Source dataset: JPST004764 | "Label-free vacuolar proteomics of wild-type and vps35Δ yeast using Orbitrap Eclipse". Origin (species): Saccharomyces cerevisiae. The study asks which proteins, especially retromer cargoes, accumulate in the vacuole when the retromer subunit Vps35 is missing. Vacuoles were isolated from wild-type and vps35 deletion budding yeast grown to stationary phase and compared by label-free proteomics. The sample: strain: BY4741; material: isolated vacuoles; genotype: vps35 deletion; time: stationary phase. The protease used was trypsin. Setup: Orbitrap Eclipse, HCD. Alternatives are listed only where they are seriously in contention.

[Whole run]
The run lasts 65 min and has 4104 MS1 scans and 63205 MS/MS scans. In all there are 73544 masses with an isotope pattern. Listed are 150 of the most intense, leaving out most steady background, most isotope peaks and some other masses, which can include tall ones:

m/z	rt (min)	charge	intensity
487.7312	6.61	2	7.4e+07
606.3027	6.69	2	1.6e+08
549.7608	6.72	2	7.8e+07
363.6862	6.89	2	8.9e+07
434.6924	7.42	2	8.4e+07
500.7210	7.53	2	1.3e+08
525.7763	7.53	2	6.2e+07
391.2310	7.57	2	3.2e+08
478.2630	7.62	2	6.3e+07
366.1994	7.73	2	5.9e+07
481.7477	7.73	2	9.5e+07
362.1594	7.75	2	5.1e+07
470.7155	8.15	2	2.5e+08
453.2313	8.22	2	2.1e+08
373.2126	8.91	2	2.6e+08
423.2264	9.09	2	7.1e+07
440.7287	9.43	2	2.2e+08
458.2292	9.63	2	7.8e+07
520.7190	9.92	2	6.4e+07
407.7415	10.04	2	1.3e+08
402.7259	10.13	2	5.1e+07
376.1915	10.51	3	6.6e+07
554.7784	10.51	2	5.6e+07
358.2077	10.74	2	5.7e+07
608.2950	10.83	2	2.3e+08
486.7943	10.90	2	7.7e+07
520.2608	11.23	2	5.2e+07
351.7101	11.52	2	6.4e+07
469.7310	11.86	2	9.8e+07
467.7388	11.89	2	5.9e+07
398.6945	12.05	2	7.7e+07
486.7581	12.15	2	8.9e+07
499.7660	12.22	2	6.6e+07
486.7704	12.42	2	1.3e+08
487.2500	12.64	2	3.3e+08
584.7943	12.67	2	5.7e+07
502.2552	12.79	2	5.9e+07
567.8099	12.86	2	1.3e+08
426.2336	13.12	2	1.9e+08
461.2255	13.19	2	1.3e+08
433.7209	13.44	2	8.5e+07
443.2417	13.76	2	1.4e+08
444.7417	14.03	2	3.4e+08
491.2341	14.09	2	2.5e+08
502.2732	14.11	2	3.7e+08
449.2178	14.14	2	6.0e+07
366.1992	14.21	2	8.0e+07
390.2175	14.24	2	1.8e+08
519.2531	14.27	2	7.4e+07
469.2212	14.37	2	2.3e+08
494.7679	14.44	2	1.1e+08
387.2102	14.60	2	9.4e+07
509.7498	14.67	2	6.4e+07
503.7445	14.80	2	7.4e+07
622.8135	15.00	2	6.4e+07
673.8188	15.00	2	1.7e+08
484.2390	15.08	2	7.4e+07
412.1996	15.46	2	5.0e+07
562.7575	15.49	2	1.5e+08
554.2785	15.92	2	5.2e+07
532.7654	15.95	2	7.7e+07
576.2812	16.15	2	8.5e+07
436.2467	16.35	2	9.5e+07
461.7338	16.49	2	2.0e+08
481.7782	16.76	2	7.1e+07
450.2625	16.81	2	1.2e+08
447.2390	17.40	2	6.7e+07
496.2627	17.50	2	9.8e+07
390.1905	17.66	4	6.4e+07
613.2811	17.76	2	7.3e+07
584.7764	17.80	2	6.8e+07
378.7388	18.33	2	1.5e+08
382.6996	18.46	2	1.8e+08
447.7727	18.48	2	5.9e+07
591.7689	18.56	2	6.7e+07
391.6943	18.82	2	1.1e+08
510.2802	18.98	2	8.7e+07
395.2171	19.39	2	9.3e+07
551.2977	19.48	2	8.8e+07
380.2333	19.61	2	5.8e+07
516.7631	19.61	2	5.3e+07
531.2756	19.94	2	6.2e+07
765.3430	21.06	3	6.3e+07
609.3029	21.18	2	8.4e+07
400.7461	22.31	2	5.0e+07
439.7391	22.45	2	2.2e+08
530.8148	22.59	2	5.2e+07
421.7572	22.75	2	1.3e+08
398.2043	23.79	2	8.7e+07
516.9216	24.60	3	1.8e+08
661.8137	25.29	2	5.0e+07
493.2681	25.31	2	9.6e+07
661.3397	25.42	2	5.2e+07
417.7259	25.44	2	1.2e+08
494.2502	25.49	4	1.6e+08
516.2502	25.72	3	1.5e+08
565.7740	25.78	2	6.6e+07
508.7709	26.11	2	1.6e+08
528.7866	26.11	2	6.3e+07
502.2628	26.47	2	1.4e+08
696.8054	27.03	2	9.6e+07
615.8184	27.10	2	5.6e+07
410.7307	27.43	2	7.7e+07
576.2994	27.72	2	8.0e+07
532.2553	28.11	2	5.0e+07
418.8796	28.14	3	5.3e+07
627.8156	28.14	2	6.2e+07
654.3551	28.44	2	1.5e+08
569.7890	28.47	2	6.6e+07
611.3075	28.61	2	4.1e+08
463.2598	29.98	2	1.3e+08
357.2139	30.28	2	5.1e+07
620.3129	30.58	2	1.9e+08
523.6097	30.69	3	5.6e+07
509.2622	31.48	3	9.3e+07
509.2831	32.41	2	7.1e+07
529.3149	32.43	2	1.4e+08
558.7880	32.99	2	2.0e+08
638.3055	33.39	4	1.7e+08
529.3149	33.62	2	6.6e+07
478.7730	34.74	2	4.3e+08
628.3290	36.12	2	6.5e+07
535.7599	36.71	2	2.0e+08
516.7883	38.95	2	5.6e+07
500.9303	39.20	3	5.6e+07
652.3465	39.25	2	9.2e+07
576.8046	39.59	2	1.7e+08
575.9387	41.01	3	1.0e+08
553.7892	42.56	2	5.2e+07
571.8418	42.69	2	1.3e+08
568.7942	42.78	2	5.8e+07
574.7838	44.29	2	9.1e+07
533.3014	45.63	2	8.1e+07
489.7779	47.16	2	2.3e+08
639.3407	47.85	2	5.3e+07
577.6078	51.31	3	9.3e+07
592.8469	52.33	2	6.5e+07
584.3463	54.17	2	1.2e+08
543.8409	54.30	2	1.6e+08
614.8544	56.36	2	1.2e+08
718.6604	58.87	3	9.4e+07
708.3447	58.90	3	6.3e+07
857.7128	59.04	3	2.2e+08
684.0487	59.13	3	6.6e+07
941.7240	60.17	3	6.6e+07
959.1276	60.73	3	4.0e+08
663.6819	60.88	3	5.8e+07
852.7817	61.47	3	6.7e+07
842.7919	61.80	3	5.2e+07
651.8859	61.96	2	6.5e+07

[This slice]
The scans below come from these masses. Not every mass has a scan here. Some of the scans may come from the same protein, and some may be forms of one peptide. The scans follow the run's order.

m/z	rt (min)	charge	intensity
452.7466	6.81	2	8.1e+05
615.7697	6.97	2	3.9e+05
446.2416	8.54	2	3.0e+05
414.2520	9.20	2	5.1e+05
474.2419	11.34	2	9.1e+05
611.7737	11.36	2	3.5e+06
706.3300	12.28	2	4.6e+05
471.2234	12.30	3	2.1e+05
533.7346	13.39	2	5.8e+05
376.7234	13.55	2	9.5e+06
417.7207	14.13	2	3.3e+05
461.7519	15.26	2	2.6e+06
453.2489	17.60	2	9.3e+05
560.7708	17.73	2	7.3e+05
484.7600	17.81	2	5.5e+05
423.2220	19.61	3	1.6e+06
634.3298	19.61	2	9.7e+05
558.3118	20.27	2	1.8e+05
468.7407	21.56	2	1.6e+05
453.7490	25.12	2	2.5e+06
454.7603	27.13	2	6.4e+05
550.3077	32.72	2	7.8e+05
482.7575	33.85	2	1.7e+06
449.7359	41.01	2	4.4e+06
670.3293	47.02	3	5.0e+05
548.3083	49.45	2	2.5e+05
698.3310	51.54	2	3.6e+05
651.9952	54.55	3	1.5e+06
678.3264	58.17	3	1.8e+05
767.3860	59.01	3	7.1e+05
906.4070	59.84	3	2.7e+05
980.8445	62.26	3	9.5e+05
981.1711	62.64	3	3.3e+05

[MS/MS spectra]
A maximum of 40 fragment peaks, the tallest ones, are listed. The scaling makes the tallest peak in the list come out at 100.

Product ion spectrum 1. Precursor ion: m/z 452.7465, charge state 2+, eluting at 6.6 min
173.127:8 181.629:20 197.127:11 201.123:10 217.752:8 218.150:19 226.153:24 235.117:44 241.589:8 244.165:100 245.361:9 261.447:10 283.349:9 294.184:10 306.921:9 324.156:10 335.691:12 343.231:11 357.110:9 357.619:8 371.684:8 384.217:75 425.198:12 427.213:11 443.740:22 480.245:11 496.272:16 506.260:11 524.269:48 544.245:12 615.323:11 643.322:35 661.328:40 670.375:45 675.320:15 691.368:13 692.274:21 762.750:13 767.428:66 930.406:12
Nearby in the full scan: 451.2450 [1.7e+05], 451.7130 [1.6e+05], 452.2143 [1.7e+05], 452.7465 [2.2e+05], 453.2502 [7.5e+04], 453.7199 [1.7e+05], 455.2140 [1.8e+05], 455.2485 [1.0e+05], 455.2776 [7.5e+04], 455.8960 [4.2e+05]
Annotated peaks: int(TV-CO) 173.127; int(VP) 197.127; int(TV) 201.123; y2-H2O 226.153; b2 235.117; y2 244.165; int(PPE) 324.156; y6++ 335.691; y3 343.231; y7++ 384.217; int(PPET) 425.198; parent-H2O++ 443.740; int(PPETV) 524.269; b5-H2O 544.245; b6-H2O 643.322; b6 661.328; y6 670.375; y7 767.428
Assignment: HPPETVPK
Assignment confidence: 95%
Alternatives: none
From: Dolichol-phosphate mannosyltransferase (DPM1, P14020)

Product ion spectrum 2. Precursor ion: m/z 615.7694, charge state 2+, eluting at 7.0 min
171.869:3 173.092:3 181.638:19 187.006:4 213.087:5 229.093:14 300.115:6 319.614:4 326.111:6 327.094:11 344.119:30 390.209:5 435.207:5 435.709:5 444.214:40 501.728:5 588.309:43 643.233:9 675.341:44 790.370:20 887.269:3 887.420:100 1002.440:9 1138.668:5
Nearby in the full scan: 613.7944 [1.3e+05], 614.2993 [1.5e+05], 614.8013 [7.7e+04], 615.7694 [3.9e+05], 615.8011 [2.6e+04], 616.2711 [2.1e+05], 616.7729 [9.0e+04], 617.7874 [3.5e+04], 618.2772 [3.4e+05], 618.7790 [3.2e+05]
Annotated peaks: int(DP) 213.087; b3 229.093; b4-H2O 326.111; b4-NH3 327.094; b4 344.119; y3 390.209; y8-H2O++ 435.207; y8-H2O++ M+1 435.709; y8++ 444.214; y9++ 501.728; y5 588.309; b7 643.233; y6 675.341; y7 790.370; y8 887.420; y9 1002.440
Assignment: GGNDPDSPTSQR
Assignment confidence: 99%
Alternatives: none
From: Monopolin complex subunit LRS4 (LRS4, Q04087)

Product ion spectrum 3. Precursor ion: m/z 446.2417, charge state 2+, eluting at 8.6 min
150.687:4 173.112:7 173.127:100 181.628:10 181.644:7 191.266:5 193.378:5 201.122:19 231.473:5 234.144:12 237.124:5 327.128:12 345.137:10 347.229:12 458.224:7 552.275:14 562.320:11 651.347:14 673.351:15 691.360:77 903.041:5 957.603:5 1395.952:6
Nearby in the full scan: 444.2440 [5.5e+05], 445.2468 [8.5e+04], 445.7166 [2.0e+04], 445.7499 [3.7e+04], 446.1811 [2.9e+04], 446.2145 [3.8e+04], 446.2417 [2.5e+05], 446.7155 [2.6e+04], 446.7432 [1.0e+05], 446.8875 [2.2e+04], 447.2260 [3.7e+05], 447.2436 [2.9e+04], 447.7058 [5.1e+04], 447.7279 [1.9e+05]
Annotated peaks: a2 173.127; b2 201.122; y2 234.144; int(ESQ-H2O) 327.128; int(ESQ) 345.137; y3 347.229; int(ESQI) 458.224; y5 562.320; y6-H2O 673.351; y6 691.360
Assignment: TVESQISK
Assignment confidence: 98%
Alternatives: none
From: Presequence protease, mitochondrial (CYM1, P32898)

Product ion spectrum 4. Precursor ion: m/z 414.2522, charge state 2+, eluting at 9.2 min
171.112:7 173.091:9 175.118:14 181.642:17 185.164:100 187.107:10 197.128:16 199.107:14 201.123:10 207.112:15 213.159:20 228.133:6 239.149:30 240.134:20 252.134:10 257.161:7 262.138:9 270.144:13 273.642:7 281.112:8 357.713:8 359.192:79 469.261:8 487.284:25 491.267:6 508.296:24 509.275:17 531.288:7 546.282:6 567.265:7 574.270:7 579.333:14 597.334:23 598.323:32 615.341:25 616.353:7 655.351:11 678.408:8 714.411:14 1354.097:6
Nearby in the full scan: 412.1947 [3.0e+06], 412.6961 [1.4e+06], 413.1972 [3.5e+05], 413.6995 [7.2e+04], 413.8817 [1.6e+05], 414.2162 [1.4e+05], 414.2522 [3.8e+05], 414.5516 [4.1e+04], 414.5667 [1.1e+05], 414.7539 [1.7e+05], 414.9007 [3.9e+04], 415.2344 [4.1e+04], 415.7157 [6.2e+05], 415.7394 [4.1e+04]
Annotated peaks: int(PT-CO) 171.112; int(TA) 173.091; a2 185.164; int(PT) 199.107; b2 213.159; int(VQ) 228.133; int(PTA-H2O) 252.134; int(QK) 257.161; y3 262.138; int(PTA) 270.144; y7++ 357.713; y4 359.192; y5 487.284; y6-H2O 597.334; y6 615.341; y7 714.411
Assignment: LVQKPTAA
Assignment confidence: 99%
Alternatives: none
From: Actin-binding protein (ABP1, P15891)

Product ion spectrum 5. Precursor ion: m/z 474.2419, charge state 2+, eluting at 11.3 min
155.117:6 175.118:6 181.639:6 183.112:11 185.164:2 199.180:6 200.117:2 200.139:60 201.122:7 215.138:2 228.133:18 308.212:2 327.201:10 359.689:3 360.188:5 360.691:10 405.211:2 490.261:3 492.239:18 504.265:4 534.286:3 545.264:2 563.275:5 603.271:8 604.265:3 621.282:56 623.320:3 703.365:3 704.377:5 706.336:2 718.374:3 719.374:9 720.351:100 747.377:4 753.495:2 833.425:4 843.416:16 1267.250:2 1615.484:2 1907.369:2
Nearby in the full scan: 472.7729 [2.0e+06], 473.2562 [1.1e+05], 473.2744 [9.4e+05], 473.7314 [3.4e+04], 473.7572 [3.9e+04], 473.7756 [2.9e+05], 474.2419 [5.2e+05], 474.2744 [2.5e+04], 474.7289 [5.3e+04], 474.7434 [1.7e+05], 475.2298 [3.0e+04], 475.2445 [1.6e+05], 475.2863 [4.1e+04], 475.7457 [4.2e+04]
Annotated peaks: y1 175.118; a2 200.139; b2 228.133; b3 327.201; y3 405.211; y4 492.239; y5-H2O 603.271; y5 621.282; y6 720.351
Assignment: NLVESTER
Assignment confidence: 99%
Alternatives: none
From: High temperature lethal protein 1 (HTL1, Q9URQ5)

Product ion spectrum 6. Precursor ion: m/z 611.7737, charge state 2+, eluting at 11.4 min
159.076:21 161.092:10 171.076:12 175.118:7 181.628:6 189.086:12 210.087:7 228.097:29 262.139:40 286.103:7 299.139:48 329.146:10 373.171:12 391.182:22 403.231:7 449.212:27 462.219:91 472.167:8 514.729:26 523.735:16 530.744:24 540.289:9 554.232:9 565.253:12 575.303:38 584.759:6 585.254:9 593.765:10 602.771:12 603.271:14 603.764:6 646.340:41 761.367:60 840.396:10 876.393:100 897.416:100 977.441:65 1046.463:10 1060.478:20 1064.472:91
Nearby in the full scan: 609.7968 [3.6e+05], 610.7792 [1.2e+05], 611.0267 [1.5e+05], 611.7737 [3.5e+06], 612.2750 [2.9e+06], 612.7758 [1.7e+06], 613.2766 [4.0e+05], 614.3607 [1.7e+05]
Annotated peaks: b2 159.076; int(TS-CO) 161.092; int(TS-H2O) 171.076; int(TS) 189.086; b3-H2O 228.097; y2 262.139; b4-H2O 329.146; y3-H2O 373.171; y3 391.182; y4 462.219; y10-H2O++ 523.735; y5 575.303; parent-H2O++ 602.771; parent-H2O++ M+1 603.271; y6 646.340; y7 761.367; y8 876.393; y9 977.441; y10-H2O 1046.463; y10 1064.472
Assignment: GTSTDDAIAEDK
Assignment confidence: 99%
Alternatives: none
From: Protein EMP47 (EMP47, P43555)

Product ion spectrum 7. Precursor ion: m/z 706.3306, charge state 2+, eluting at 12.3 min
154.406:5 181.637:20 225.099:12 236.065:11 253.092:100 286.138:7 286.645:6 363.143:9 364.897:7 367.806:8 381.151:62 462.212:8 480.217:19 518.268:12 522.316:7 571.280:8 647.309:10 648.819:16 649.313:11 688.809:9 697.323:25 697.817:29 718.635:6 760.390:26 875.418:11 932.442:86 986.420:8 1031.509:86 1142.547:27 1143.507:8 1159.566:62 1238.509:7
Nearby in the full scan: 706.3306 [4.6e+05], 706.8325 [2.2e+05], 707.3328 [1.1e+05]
Annotated peaks: a2 225.099; b2 253.092; int(GDL) 286.138; b3-H2O 363.143; b3 381.151; b4-H2O 462.212; b4 480.217; y4 518.268; y10-H2O++ 571.280; y5 647.309; y11++ 648.819; parent-H2O++ 697.323; parent-NH3++ 697.817; y6 760.390; y7 875.418; y8 932.442; y9 1031.509; y10-NH3 1142.547; y10 1159.566
Assignment: DHQVGDLESQQR
Assignment confidence: 99%
Alternatives: none
From: Rho-type GTPase-activating protein 2 (RGA2, Q06407)

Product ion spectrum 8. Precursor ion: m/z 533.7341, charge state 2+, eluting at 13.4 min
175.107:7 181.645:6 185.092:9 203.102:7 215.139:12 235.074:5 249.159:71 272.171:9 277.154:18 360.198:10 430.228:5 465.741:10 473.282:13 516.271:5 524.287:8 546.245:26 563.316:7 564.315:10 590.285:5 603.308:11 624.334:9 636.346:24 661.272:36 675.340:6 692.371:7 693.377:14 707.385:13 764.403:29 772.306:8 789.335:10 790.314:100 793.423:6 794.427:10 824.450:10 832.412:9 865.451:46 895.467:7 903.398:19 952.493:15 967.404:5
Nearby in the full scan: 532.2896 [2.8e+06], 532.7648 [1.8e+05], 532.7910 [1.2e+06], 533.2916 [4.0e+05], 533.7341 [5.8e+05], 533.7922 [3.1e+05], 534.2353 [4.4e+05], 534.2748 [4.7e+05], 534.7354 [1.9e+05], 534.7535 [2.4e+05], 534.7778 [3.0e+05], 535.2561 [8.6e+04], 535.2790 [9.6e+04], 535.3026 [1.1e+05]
Annotated peaks: a2 249.159; y2 272.171; b2 277.154; y4 546.245; y5 661.272; y6-H2O 772.306; y6 790.314; y7 903.398
Assignment: YLEN[Deamidated]C[Carbamidomethyl]NPR
Assignment confidence: 99%
Alternatives: none
From: Dolichol-phosphate mannosyltransferase (DPM1, P14020)

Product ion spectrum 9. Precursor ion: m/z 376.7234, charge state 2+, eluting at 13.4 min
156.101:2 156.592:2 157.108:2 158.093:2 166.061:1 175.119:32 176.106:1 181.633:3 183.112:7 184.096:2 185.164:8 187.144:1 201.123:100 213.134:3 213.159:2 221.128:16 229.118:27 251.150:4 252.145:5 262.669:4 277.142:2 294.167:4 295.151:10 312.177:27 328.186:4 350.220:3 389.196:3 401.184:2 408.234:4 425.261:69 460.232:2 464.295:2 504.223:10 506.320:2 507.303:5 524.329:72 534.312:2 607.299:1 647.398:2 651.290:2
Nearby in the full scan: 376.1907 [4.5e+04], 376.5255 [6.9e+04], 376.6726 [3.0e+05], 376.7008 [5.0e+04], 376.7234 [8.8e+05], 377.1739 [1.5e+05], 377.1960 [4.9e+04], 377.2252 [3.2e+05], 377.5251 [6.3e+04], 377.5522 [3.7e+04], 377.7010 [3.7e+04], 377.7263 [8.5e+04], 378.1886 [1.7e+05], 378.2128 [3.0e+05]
Annotated peaks: no assignments
Assignment: unassigned

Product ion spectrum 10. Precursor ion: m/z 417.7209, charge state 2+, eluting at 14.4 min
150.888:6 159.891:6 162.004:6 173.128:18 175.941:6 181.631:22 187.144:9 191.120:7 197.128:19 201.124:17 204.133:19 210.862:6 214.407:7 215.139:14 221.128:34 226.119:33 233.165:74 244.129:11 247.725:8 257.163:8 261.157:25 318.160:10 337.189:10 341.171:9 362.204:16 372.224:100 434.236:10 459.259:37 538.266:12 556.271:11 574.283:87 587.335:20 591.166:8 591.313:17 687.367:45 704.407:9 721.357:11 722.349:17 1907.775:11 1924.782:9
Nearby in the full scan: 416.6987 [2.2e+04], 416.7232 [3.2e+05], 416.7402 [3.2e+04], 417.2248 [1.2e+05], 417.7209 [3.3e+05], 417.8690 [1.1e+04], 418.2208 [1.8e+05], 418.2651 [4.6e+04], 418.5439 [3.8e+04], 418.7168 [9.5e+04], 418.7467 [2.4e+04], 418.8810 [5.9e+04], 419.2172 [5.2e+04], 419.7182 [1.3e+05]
Annotated peaks: y4-H2O++ 221.128; int(PQ) 226.119; a2 233.165; y2-H2O 257.163; b2 261.157; y3 372.224; y4 459.259; y5-H2O 556.271; y5 574.283; y6 687.367
Assignment: FLDSPQK
Assignment confidence: 98%
Alternatives: none
From: Rho-type GTPase-activating protein 2 (RGA2, Q06407)

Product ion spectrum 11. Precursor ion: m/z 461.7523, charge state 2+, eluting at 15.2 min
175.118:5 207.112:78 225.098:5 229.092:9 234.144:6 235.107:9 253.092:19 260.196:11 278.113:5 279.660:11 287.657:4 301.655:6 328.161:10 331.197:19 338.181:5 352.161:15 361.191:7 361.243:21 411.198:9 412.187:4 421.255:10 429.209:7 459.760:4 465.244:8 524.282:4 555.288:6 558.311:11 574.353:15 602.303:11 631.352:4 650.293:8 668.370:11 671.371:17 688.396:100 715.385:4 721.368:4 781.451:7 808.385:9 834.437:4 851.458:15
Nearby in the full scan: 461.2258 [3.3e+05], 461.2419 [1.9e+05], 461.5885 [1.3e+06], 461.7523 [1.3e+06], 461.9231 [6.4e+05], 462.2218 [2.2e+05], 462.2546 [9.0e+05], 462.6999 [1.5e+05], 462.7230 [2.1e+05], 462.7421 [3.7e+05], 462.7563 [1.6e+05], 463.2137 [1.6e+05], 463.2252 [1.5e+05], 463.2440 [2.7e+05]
Annotated peaks: a2 207.112; int(NN) 229.092; b2 235.107; y2 260.196; int(YN) 278.113; int(NNV) 328.161; y3 361.243; int(NNVT) 429.209; y5 574.353; y6-NH3 671.371; y6 688.396; y7-NH3 834.437; y7 851.458
Assignment: AYNNVTLK
Assignment confidence: 99%
Alternatives: none
From: High temperature lethal protein 1 (HTL1, Q9URQ5)
Looks chimeric with: DHVIHLLSHPSK, charge 3, m/z 461.59; its peaks: y2 234.144; b2 253.092; y3 331.197; b3 352.161; b4 465.244; y5 555.288; b5 602.303; y6 668.370; b6 715.385; y7 781.451

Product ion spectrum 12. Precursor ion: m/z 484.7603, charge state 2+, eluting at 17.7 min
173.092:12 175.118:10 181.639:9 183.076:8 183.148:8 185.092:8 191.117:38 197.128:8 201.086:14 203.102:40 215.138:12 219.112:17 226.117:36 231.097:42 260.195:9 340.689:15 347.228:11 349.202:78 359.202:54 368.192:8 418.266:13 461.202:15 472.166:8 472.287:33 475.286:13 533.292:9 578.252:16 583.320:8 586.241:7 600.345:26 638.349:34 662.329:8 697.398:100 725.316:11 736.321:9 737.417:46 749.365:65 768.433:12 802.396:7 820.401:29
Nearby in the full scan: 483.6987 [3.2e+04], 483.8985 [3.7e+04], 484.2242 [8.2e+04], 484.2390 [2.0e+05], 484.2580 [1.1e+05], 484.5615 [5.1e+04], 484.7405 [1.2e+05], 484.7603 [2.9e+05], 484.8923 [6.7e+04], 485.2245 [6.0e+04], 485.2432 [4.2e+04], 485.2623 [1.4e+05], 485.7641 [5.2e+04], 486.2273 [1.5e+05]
Annotated peaks: a2 173.092; y1 175.118; b2-H2O 183.076; int(PS) 185.092; b2 201.086; int(PQ) 226.117; y6-NH3++ 340.689; y6++ 349.202; y3 359.202; int(AAPQ) 368.192; y4 472.287; y5-NH3 583.320; y5 600.345; y6 697.398; y7 768.433
Assignment: EAAPQLPSR
Assignment confidence: 99%
Alternatives: none
From: Actin-binding protein (ABP1, P15891)

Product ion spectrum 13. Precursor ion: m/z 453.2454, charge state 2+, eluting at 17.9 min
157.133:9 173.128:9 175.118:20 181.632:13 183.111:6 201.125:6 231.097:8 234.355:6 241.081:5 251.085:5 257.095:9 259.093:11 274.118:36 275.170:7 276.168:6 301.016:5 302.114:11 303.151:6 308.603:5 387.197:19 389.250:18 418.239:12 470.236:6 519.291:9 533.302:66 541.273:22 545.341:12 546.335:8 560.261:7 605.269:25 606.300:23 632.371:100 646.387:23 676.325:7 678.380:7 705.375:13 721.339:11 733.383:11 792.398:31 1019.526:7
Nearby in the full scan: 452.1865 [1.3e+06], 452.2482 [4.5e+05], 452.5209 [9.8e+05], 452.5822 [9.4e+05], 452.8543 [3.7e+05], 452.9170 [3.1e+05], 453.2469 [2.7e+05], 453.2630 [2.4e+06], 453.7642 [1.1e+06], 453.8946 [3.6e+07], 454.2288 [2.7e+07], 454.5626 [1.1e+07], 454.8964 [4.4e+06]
Annotated peaks: y1 175.118; b2 274.118; y3 389.250; y5 545.341; y6 632.371; y7 792.398
Assignment: LC[Carbamidomethyl]SGVTIR
Assignment confidence: 99%
Alternatives: none
From: Small ribosomal subunit protein uS8m (MRPS8, Q03799)

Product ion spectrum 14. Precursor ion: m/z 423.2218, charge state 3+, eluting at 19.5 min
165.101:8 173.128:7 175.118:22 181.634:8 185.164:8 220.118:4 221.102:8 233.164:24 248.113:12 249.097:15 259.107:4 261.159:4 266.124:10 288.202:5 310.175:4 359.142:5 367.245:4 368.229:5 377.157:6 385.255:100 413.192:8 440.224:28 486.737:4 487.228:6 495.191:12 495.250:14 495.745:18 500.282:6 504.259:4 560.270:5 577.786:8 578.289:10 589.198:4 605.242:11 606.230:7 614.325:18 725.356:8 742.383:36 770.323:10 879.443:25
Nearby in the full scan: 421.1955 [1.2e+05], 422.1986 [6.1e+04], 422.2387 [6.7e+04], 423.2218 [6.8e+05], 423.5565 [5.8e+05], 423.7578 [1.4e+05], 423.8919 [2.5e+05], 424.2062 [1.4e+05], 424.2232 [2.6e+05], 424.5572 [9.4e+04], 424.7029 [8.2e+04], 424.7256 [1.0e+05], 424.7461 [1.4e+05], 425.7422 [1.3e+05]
Annotated peaks: y1 175.118; a2 233.164; b2 261.159; int(QH) 266.124; y2 288.202; y3-H2O 367.245; y3-NH3 368.229; y3 385.255; int(FQH) 413.192; y7++ 440.224; int(HQND) 495.191; y8-H2O++ 495.250; y8-NH3++ 495.745; y4 500.282; y9++ 577.786; y9++ M+1 578.289; y5 614.325; y6-NH3 725.356; y6 742.383; y7 879.443
Assignment: LFQHQNDPLR
Assignment confidence: 99%
Alternatives: none
From: Coatomer subunit gamma (SEC21, P32074)

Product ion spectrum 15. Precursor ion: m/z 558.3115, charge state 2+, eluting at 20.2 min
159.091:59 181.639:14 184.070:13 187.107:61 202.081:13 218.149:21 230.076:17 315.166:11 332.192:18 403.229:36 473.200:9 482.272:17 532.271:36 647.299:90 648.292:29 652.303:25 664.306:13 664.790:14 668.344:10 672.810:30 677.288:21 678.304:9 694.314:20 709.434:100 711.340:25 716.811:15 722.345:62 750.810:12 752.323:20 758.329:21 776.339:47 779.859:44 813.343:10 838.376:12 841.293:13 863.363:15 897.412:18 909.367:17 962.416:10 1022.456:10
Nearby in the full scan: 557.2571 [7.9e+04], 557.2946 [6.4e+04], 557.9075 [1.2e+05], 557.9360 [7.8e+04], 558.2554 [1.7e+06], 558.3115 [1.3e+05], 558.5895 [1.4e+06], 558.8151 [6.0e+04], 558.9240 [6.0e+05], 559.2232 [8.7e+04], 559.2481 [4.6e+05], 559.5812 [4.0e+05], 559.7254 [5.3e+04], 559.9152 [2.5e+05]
Annotated peaks: no assignments
Assignment: unassigned

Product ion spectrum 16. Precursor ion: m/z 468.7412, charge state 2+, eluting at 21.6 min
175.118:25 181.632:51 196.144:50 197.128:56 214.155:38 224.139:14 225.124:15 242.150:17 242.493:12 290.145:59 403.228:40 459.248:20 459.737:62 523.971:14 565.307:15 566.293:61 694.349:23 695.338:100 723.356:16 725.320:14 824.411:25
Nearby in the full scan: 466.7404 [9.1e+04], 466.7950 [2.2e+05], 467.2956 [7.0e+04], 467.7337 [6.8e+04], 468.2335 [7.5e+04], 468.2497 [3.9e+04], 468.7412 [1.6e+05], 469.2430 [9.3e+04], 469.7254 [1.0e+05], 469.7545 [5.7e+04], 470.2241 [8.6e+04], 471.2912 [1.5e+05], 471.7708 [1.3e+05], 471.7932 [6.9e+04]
Annotated peaks: y1 175.118; a2 214.155; b2-H2O 224.139; b2-NH3 225.124; b2 242.150; y2 290.145; y3 403.228; parent-H2O++ 459.737; y4 566.293; y5 695.338
Assignment: IQEYIDR
Assignment confidence: 99%
Alternatives: none
From: tRNA (guanine(9)-N1)-methyltransferase (TRM10, Q12400)

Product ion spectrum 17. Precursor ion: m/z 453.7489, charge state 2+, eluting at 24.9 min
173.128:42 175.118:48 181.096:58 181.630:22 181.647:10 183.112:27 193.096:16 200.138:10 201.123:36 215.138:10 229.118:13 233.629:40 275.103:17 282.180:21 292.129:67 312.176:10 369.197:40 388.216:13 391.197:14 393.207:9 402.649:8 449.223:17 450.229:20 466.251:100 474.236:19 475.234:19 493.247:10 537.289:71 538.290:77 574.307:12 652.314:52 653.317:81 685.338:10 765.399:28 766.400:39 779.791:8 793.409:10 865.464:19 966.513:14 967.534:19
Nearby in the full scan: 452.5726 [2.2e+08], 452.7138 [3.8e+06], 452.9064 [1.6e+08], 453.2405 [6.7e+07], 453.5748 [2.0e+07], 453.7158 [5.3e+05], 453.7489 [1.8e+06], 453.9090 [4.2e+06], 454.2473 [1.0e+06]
Annotated peaks: no assignments
Assignment: unknown

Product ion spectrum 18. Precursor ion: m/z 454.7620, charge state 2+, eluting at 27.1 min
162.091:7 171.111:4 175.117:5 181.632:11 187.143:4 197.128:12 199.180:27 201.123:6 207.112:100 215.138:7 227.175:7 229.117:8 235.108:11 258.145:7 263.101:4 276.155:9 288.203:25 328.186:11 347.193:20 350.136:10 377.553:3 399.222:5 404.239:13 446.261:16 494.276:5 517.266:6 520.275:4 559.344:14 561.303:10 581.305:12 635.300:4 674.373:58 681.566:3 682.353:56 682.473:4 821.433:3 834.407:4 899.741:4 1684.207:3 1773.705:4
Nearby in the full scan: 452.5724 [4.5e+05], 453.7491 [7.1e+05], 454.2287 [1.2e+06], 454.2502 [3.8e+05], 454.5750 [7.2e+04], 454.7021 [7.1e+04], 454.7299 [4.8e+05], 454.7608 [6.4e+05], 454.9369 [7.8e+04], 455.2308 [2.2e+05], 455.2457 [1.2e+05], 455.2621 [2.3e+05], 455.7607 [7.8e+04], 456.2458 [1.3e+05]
Annotated peaks: y1 175.117; a2 199.180; b2 227.175; y4 494.276; y5 581.305; y6 682.353
Assignment: LITSFATR
Assignment confidence: 75%
Alternatives: none
From: Coatomer subunit gamma (SEC21, P32074), if the peptide is right
Looks chimeric with: SFDIVAEK, charge 2, m/z 454.74; its peaks: b2 235.108; y2 276.155; y3 347.193; b3 350.136; y4 446.261; y5 559.344; y6 674.373

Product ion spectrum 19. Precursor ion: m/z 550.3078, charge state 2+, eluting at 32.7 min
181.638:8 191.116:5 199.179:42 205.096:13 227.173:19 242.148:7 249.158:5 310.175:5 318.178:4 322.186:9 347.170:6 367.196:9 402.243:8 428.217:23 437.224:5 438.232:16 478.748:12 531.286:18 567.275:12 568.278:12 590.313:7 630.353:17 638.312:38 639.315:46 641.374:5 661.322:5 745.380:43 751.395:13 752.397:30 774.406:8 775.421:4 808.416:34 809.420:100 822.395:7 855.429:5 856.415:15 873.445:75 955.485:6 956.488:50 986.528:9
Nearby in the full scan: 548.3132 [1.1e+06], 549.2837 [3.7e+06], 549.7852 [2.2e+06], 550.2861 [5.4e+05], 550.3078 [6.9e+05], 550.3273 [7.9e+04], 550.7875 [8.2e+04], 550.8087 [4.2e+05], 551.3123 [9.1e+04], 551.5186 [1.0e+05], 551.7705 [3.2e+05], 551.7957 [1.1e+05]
Annotated peaks: a2 199.179; b2 227.173; y3 402.243; y7-H2O++ 428.217; y7++ 437.224; y4 531.286; y5 630.353; y6 745.380; y7-H2O 855.429; y7-NH3 856.415; y7 873.445; y8 986.528
Assignment: LLQDVENLR
Assignment confidence: 99%
Alternatives: none
From: Rho-type GTPase-activating protein 2 (RGA2, Q06407)

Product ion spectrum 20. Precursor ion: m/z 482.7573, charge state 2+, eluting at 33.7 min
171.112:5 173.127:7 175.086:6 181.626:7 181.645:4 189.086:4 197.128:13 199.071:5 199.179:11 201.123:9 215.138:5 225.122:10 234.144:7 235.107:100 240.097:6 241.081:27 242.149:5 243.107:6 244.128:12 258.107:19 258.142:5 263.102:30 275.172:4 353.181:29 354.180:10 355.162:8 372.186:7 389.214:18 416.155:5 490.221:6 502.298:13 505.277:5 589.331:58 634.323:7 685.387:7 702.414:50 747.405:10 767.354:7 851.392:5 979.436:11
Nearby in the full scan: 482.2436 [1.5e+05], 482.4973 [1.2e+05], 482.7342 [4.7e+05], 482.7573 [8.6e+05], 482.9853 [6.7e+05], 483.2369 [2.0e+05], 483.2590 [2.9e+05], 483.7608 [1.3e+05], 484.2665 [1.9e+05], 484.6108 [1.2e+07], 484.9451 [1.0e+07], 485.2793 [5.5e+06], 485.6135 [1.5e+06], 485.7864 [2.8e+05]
Annotated peaks: int(LS-CO) 173.127; int(LS) 201.123; a2 235.107; int(NQ) 243.107; y2-NH3 258.142; b2 263.102; y2 275.172; y3-NH3 372.186; y3 389.214; y4 502.298; y5 589.331; y6-NH3 685.387; y6 702.414
Assignment: DFLSINQK
Assignment confidence: 99%
Alternatives: none
From: Protein EMP47 (EMP47, P43555)

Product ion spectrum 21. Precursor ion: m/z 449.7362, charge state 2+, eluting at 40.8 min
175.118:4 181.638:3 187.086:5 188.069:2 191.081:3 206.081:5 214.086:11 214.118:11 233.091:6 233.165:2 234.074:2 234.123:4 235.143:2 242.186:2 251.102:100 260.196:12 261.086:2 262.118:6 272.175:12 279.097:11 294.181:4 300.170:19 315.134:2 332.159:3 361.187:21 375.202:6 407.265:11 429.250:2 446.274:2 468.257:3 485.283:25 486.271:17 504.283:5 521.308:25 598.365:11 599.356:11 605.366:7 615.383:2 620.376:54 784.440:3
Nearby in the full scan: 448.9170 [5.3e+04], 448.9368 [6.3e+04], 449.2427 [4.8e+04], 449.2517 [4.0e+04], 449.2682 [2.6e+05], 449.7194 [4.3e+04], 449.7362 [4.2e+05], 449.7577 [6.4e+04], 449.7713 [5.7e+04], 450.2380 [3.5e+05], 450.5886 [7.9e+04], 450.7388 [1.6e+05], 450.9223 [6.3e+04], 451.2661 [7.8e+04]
Annotated peaks: int(VN) 214.118; int(NF-CO) 234.123; y2-H2O 242.186; a2 251.102; y2 260.196; b2-H2O 261.086; int(NF) 262.118; b2 279.097; int(VNF) 361.187; int(NFL) 375.202; y3 407.265; y4-NH3 504.283; y4 521.308; y5 620.376
Assignment: DYVNFLK
Assignment confidence: 98%
Alternatives: none
From: Phosphoglucomutase 2 (PGM2, P37012)

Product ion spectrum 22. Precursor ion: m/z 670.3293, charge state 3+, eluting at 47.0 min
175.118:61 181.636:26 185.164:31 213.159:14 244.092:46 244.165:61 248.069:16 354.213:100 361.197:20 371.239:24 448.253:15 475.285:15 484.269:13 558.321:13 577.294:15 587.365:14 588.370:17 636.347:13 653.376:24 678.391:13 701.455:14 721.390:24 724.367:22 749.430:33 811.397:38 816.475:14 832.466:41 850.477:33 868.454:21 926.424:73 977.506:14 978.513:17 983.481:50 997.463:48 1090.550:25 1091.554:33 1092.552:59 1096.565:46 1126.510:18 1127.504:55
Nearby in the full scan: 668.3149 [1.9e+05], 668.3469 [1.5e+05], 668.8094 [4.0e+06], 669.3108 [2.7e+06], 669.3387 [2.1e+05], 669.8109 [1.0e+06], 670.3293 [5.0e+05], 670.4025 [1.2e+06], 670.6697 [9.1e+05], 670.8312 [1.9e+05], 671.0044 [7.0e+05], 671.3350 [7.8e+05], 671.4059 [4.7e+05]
Annotated peaks: no assignments
Assignment: no confident match
A peptide near this m/z would explain some peaks: DQLDFYSGGPLK, charge 2, m/z 670.33; its peaks: b2 244.092; y6 558.321; y7 721.390; y8 868.454; y9 983.481; y10 1096.565

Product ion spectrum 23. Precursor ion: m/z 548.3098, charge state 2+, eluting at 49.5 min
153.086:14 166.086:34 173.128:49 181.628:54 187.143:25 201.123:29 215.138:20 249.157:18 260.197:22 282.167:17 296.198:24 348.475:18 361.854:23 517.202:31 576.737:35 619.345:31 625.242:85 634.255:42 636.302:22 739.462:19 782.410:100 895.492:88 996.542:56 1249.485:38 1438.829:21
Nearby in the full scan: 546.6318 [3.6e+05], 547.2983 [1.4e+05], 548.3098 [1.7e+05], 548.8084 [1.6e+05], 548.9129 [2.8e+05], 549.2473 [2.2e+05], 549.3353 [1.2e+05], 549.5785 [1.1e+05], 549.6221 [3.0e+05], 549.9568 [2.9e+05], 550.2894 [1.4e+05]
Annotated peaks: a2 173.128; int(TI-CO) 187.143; b2 201.123; int(TI) 215.138; y2 260.197; b3-H2O 296.198; y5 619.345; y6 782.410; y7 895.492; y8 996.542
Assignment: VTIYEMVLK
Assignment confidence: 99%
Alternatives: none
From: Rho-type GTPase-activating protein 2 (RGA2, Q06407)

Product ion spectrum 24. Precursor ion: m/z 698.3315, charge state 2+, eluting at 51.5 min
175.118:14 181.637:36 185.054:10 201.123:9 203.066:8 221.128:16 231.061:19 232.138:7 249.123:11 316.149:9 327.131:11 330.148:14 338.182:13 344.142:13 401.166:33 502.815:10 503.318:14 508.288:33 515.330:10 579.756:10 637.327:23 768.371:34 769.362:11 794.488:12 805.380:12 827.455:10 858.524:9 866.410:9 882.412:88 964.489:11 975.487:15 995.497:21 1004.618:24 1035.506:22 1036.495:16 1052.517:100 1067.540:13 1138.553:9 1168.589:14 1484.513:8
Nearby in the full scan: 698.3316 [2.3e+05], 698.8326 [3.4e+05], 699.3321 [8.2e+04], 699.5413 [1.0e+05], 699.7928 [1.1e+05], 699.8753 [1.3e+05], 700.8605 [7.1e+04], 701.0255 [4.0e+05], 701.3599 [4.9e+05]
Annotated peaks: y1 175.118; a2 203.066; b2 231.061; a3 316.149; y2 338.182; b3 344.142; b4 401.166; y4 508.288; y5 637.327; y6 768.371; y7 882.412; y8 995.497; y9 1052.517
Assignment: DDIGLNMEGLYR
Assignment confidence: 99%
Alternatives: none
From: Rho-type GTPase-activating protein 2 (RGA2, Q06407)

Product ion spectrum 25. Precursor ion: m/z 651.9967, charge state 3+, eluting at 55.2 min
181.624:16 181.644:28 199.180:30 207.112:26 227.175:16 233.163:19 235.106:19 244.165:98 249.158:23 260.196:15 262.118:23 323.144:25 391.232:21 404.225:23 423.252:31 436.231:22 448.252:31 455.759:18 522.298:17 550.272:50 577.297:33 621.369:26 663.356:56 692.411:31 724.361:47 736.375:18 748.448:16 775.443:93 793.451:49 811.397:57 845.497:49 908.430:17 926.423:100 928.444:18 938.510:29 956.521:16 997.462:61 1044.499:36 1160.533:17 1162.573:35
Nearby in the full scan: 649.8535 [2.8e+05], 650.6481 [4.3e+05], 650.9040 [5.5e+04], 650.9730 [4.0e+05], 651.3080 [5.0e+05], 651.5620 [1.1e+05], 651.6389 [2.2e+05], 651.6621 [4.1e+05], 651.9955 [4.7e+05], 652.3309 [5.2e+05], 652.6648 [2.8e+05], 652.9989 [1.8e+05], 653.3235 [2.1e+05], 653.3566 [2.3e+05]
Annotated peaks: y2 260.196; b3 323.144; y3 391.232; y7++ 423.252; b4 436.231; b5 550.272; b6 663.356; y6 748.448; y7 845.497; y10 1162.573
Assignment: NHALNLEDDSPMILMIK
Assignment confidence: 99%
Alternatives: none
From: mRNA-binding protein PUF3 (PUF3, Q07807)

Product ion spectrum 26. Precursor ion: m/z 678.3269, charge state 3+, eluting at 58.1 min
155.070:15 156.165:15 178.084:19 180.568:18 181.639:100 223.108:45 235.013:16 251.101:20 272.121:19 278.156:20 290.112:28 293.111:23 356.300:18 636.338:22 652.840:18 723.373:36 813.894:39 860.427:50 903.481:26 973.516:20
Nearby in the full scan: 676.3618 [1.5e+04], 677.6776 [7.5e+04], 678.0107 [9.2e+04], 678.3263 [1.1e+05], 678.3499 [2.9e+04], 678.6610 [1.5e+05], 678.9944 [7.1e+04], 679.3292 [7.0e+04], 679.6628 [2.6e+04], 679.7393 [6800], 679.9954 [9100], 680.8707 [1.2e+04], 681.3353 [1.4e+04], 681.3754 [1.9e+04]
Annotated peaks: a2 223.108; b2 251.101; int(GVD) 272.121; y2 278.156; b3-H2O 290.112; int(YE) 293.111; y6 636.338; y7 723.373; y14++ 813.894; y8 860.427; y9 973.516
Assignment: YSGVDVYEFIHSTGSIMK
Assignment confidence: 90%
Alternatives: none
From: Transcription factor MBP1 (MBP1, P39678)

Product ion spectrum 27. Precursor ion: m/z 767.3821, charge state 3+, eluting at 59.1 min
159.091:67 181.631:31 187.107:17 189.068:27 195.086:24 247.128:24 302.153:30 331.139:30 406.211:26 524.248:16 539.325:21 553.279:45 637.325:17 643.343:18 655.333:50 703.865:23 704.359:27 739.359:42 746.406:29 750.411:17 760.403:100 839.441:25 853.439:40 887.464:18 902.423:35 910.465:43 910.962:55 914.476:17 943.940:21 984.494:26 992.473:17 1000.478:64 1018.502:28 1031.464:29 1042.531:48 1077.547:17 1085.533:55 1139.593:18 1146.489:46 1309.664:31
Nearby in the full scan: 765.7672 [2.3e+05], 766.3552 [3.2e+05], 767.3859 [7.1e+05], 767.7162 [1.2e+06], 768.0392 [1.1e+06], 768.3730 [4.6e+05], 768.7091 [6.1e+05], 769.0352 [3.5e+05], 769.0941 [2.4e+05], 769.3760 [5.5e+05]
Annotated peaks: W immonium 159.091; int(SV) 187.107; b2 195.086; y2 247.128; b5 524.248; b6 637.325; b12++ 655.333; b13++ 703.865; b7 750.411; b14++ 760.403; b15++ 853.439; b8 887.464; b16++ 910.465; b16++ M+1 910.962; b18-H2O++ 1018.502; y10-NH3 1146.489; b12 1309.664
Assignment: GHSIELIHHLGDPLWNFSVE
Assignment confidence: 99%
Alternatives: none
From: Translation machinery-associated protein 20 (TMA20, P89886)

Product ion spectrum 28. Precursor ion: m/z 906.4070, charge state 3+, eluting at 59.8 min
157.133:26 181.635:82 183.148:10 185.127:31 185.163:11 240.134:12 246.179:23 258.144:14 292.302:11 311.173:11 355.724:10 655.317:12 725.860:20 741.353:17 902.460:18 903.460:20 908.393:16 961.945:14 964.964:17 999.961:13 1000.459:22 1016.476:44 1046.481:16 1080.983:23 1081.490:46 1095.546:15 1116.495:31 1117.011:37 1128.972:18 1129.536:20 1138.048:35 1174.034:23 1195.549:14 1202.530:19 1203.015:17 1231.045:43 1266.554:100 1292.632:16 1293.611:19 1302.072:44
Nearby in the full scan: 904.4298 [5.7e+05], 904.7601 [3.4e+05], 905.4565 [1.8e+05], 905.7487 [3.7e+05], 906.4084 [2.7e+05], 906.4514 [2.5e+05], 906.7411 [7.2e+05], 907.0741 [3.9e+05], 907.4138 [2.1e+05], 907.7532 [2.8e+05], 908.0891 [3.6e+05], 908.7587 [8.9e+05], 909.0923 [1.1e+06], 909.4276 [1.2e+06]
Annotated peaks: no assignments
Assignment: unidentified

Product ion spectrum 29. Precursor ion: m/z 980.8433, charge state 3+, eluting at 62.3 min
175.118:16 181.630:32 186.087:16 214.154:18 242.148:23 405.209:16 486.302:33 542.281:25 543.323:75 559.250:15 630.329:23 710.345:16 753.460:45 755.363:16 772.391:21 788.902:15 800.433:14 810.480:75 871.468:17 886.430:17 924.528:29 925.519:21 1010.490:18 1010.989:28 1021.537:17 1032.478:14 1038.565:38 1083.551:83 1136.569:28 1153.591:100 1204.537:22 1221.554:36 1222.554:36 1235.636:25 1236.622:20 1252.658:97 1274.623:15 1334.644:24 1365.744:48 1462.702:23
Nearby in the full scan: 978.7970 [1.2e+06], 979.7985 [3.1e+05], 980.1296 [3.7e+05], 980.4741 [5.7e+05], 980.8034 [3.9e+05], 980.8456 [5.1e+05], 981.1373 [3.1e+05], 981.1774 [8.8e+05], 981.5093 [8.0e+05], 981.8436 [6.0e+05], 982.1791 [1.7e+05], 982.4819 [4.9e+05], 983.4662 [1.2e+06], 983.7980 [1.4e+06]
Annotated peaks: y1 175.118; a2 214.154; b2 242.148; b3 405.209; y4 486.302; y5 543.323; b5-NH3 559.250; y7 753.460; b7-NH3 755.363; b7 772.391; y8 810.480; b8 886.430; y9 924.528; y10-NH3 1021.537; b9-NH3 1032.478; y10 1038.565; y11-NH3 1136.569; y11 1153.591; b11 1221.554; b11 M+1 1222.554; y12-NH3 1235.636; y12 1252.658; b12 1334.644; y13 1365.744; b13 1462.702
Assignment: QLYNGPVNYDGLQLLVDNNGPLGPTLR
Assignment confidence: 99%
Alternatives: none
From: Protein EMP47 (EMP47, P43555)

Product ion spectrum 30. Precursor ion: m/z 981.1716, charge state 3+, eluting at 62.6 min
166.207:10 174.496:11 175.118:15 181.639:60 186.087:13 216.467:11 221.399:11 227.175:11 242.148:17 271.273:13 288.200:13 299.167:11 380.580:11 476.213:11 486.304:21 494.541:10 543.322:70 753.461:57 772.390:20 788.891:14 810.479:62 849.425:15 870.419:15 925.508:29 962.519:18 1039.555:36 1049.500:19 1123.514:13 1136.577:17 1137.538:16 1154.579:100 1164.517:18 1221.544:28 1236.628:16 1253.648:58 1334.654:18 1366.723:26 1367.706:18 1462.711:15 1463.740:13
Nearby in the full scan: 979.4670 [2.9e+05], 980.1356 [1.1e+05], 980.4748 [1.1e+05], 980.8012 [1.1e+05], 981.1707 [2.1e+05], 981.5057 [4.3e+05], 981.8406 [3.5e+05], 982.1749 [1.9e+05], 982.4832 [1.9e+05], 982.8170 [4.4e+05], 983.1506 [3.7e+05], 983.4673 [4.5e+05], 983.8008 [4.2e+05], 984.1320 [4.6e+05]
Against scan 29, the neutral mass is about 0.98 Da heavier. Recurring here: scan 29's b11, b12, b13, y1, y4, y5, y7 and y8. Moved by the same mass: scan 29's y9 to 925.508, y10 to 1039.555, y11 to 1154.579, y12 to 1253.648, y13 to 1366.723.
Annotated peaks: y1 175.118; int(LL) 227.175; b2 242.148; y2 288.200; int(GLQ) 299.167; y4 486.304; y5 543.322; y7 753.461; b7 772.390; y8 810.479; y9 925.508; y10 1039.555; b9 1049.500; y11-H2O 1136.577; y11-NH3 1137.538; y11 1154.579; b10 1164.517; b11 1221.544; y12-NH3 1236.628; y12 1253.648; b12 1334.654; y13 1366.723; b13 1462.711
Assignment: QLYNGPVNYDGLQLLVDNN[Deamidated]GPLGPTLR
Assignment confidence: 98%
Alternatives: none
From: Protein EMP47 (EMP47, P43555)

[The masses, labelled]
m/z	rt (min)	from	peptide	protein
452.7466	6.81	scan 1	HPPETVPK	DPM1
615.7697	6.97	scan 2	GGNDPDSPTSQR	LRS4
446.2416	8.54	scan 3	TVESQISK	CYM1
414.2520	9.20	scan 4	LVQKPTAA	ABP1
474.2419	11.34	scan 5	NLVESTER	HTL1
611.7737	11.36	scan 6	GTSTDDAIAEDK	EMP47
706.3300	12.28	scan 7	DHQVGDLESQQR	RGA2
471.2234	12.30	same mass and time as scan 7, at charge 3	DHQVGDLESQQR	RGA2
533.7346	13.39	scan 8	YLEN[Deamidated]C[Carbamidomethyl]NPR	DPM1
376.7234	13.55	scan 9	unknown	-
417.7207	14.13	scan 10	FLDSPQK	RGA2
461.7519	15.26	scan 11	AYNNVTLK	HTL1
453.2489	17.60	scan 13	LC[Carbamidomethyl]SGVTIR	MRPS8
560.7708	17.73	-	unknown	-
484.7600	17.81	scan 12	EAAPQLPSR	ABP1
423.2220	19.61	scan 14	LFQHQNDPLR	SEC21
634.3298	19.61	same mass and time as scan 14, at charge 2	LFQHQNDPLR	SEC21
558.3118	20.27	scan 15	unknown	-
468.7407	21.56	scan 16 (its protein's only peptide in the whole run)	IQEYIDR	TRM10 (rests on one peptide)
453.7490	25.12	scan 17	unknown	-
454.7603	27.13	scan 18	LITSFATR (uncertain)	SEC21, if the peptide is right
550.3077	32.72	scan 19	LLQDVENLR	RGA2
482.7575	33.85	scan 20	DFLSINQK	EMP47
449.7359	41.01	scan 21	DYVNFLK	PGM2
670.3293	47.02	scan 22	unknown	-
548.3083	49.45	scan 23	VTIYEMVLK	RGA2
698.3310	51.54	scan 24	DDIGLNMEGLYR	RGA2
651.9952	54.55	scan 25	NHALNLEDDSPMILMIK	PUF3
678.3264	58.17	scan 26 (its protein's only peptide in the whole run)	YSGVDVYEFIHSTGSIMK	MBP1 (rests on one peptide)
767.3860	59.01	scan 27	GHSIELIHHLGDPLWNFSVE	TMA20
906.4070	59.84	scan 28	unknown	-
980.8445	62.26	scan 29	QLYNGPVNYDGLQLLVDNNGPLGPTLR	EMP47
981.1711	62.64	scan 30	QLYNGPVNYDGLQLLVDNN[Deamidated]GPLGPTLR	EMP47

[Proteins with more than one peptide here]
- Scans 1 and 8: 2 peptides of Dolichol-phosphate mannosyltransferase (DPM1, P14020). These scans cover residues 100-107 and 168-175 of its 267 residues.
- Scans 4 and 12: 2 peptides of Actin-binding protein (ABP1, P15891). These scans cover residues 248-255 and 505-513 of its 592 residues.
- Scans 5 and 11: 2 peptides of High temperature lethal protein 1 (HTL1, Q9URQ5). These scans cover residues 15-22 and 41-48 of its 78 residues.
- Scans 6, 20, 29 and 30: 3 peptides of Protein EMP47 (EMP47, P43555). These scans cover residues 130-156, 359-370 and 375-382 of its 445 residues.
- Scans 7, 10, 19, 23 and 24: 5 peptides of Rho-type GTPase-activating protein 2 (RGA2, Q06407). These scans cover residues 642-650, 721-732, 815-826 and 911-926 of its 1009 residues.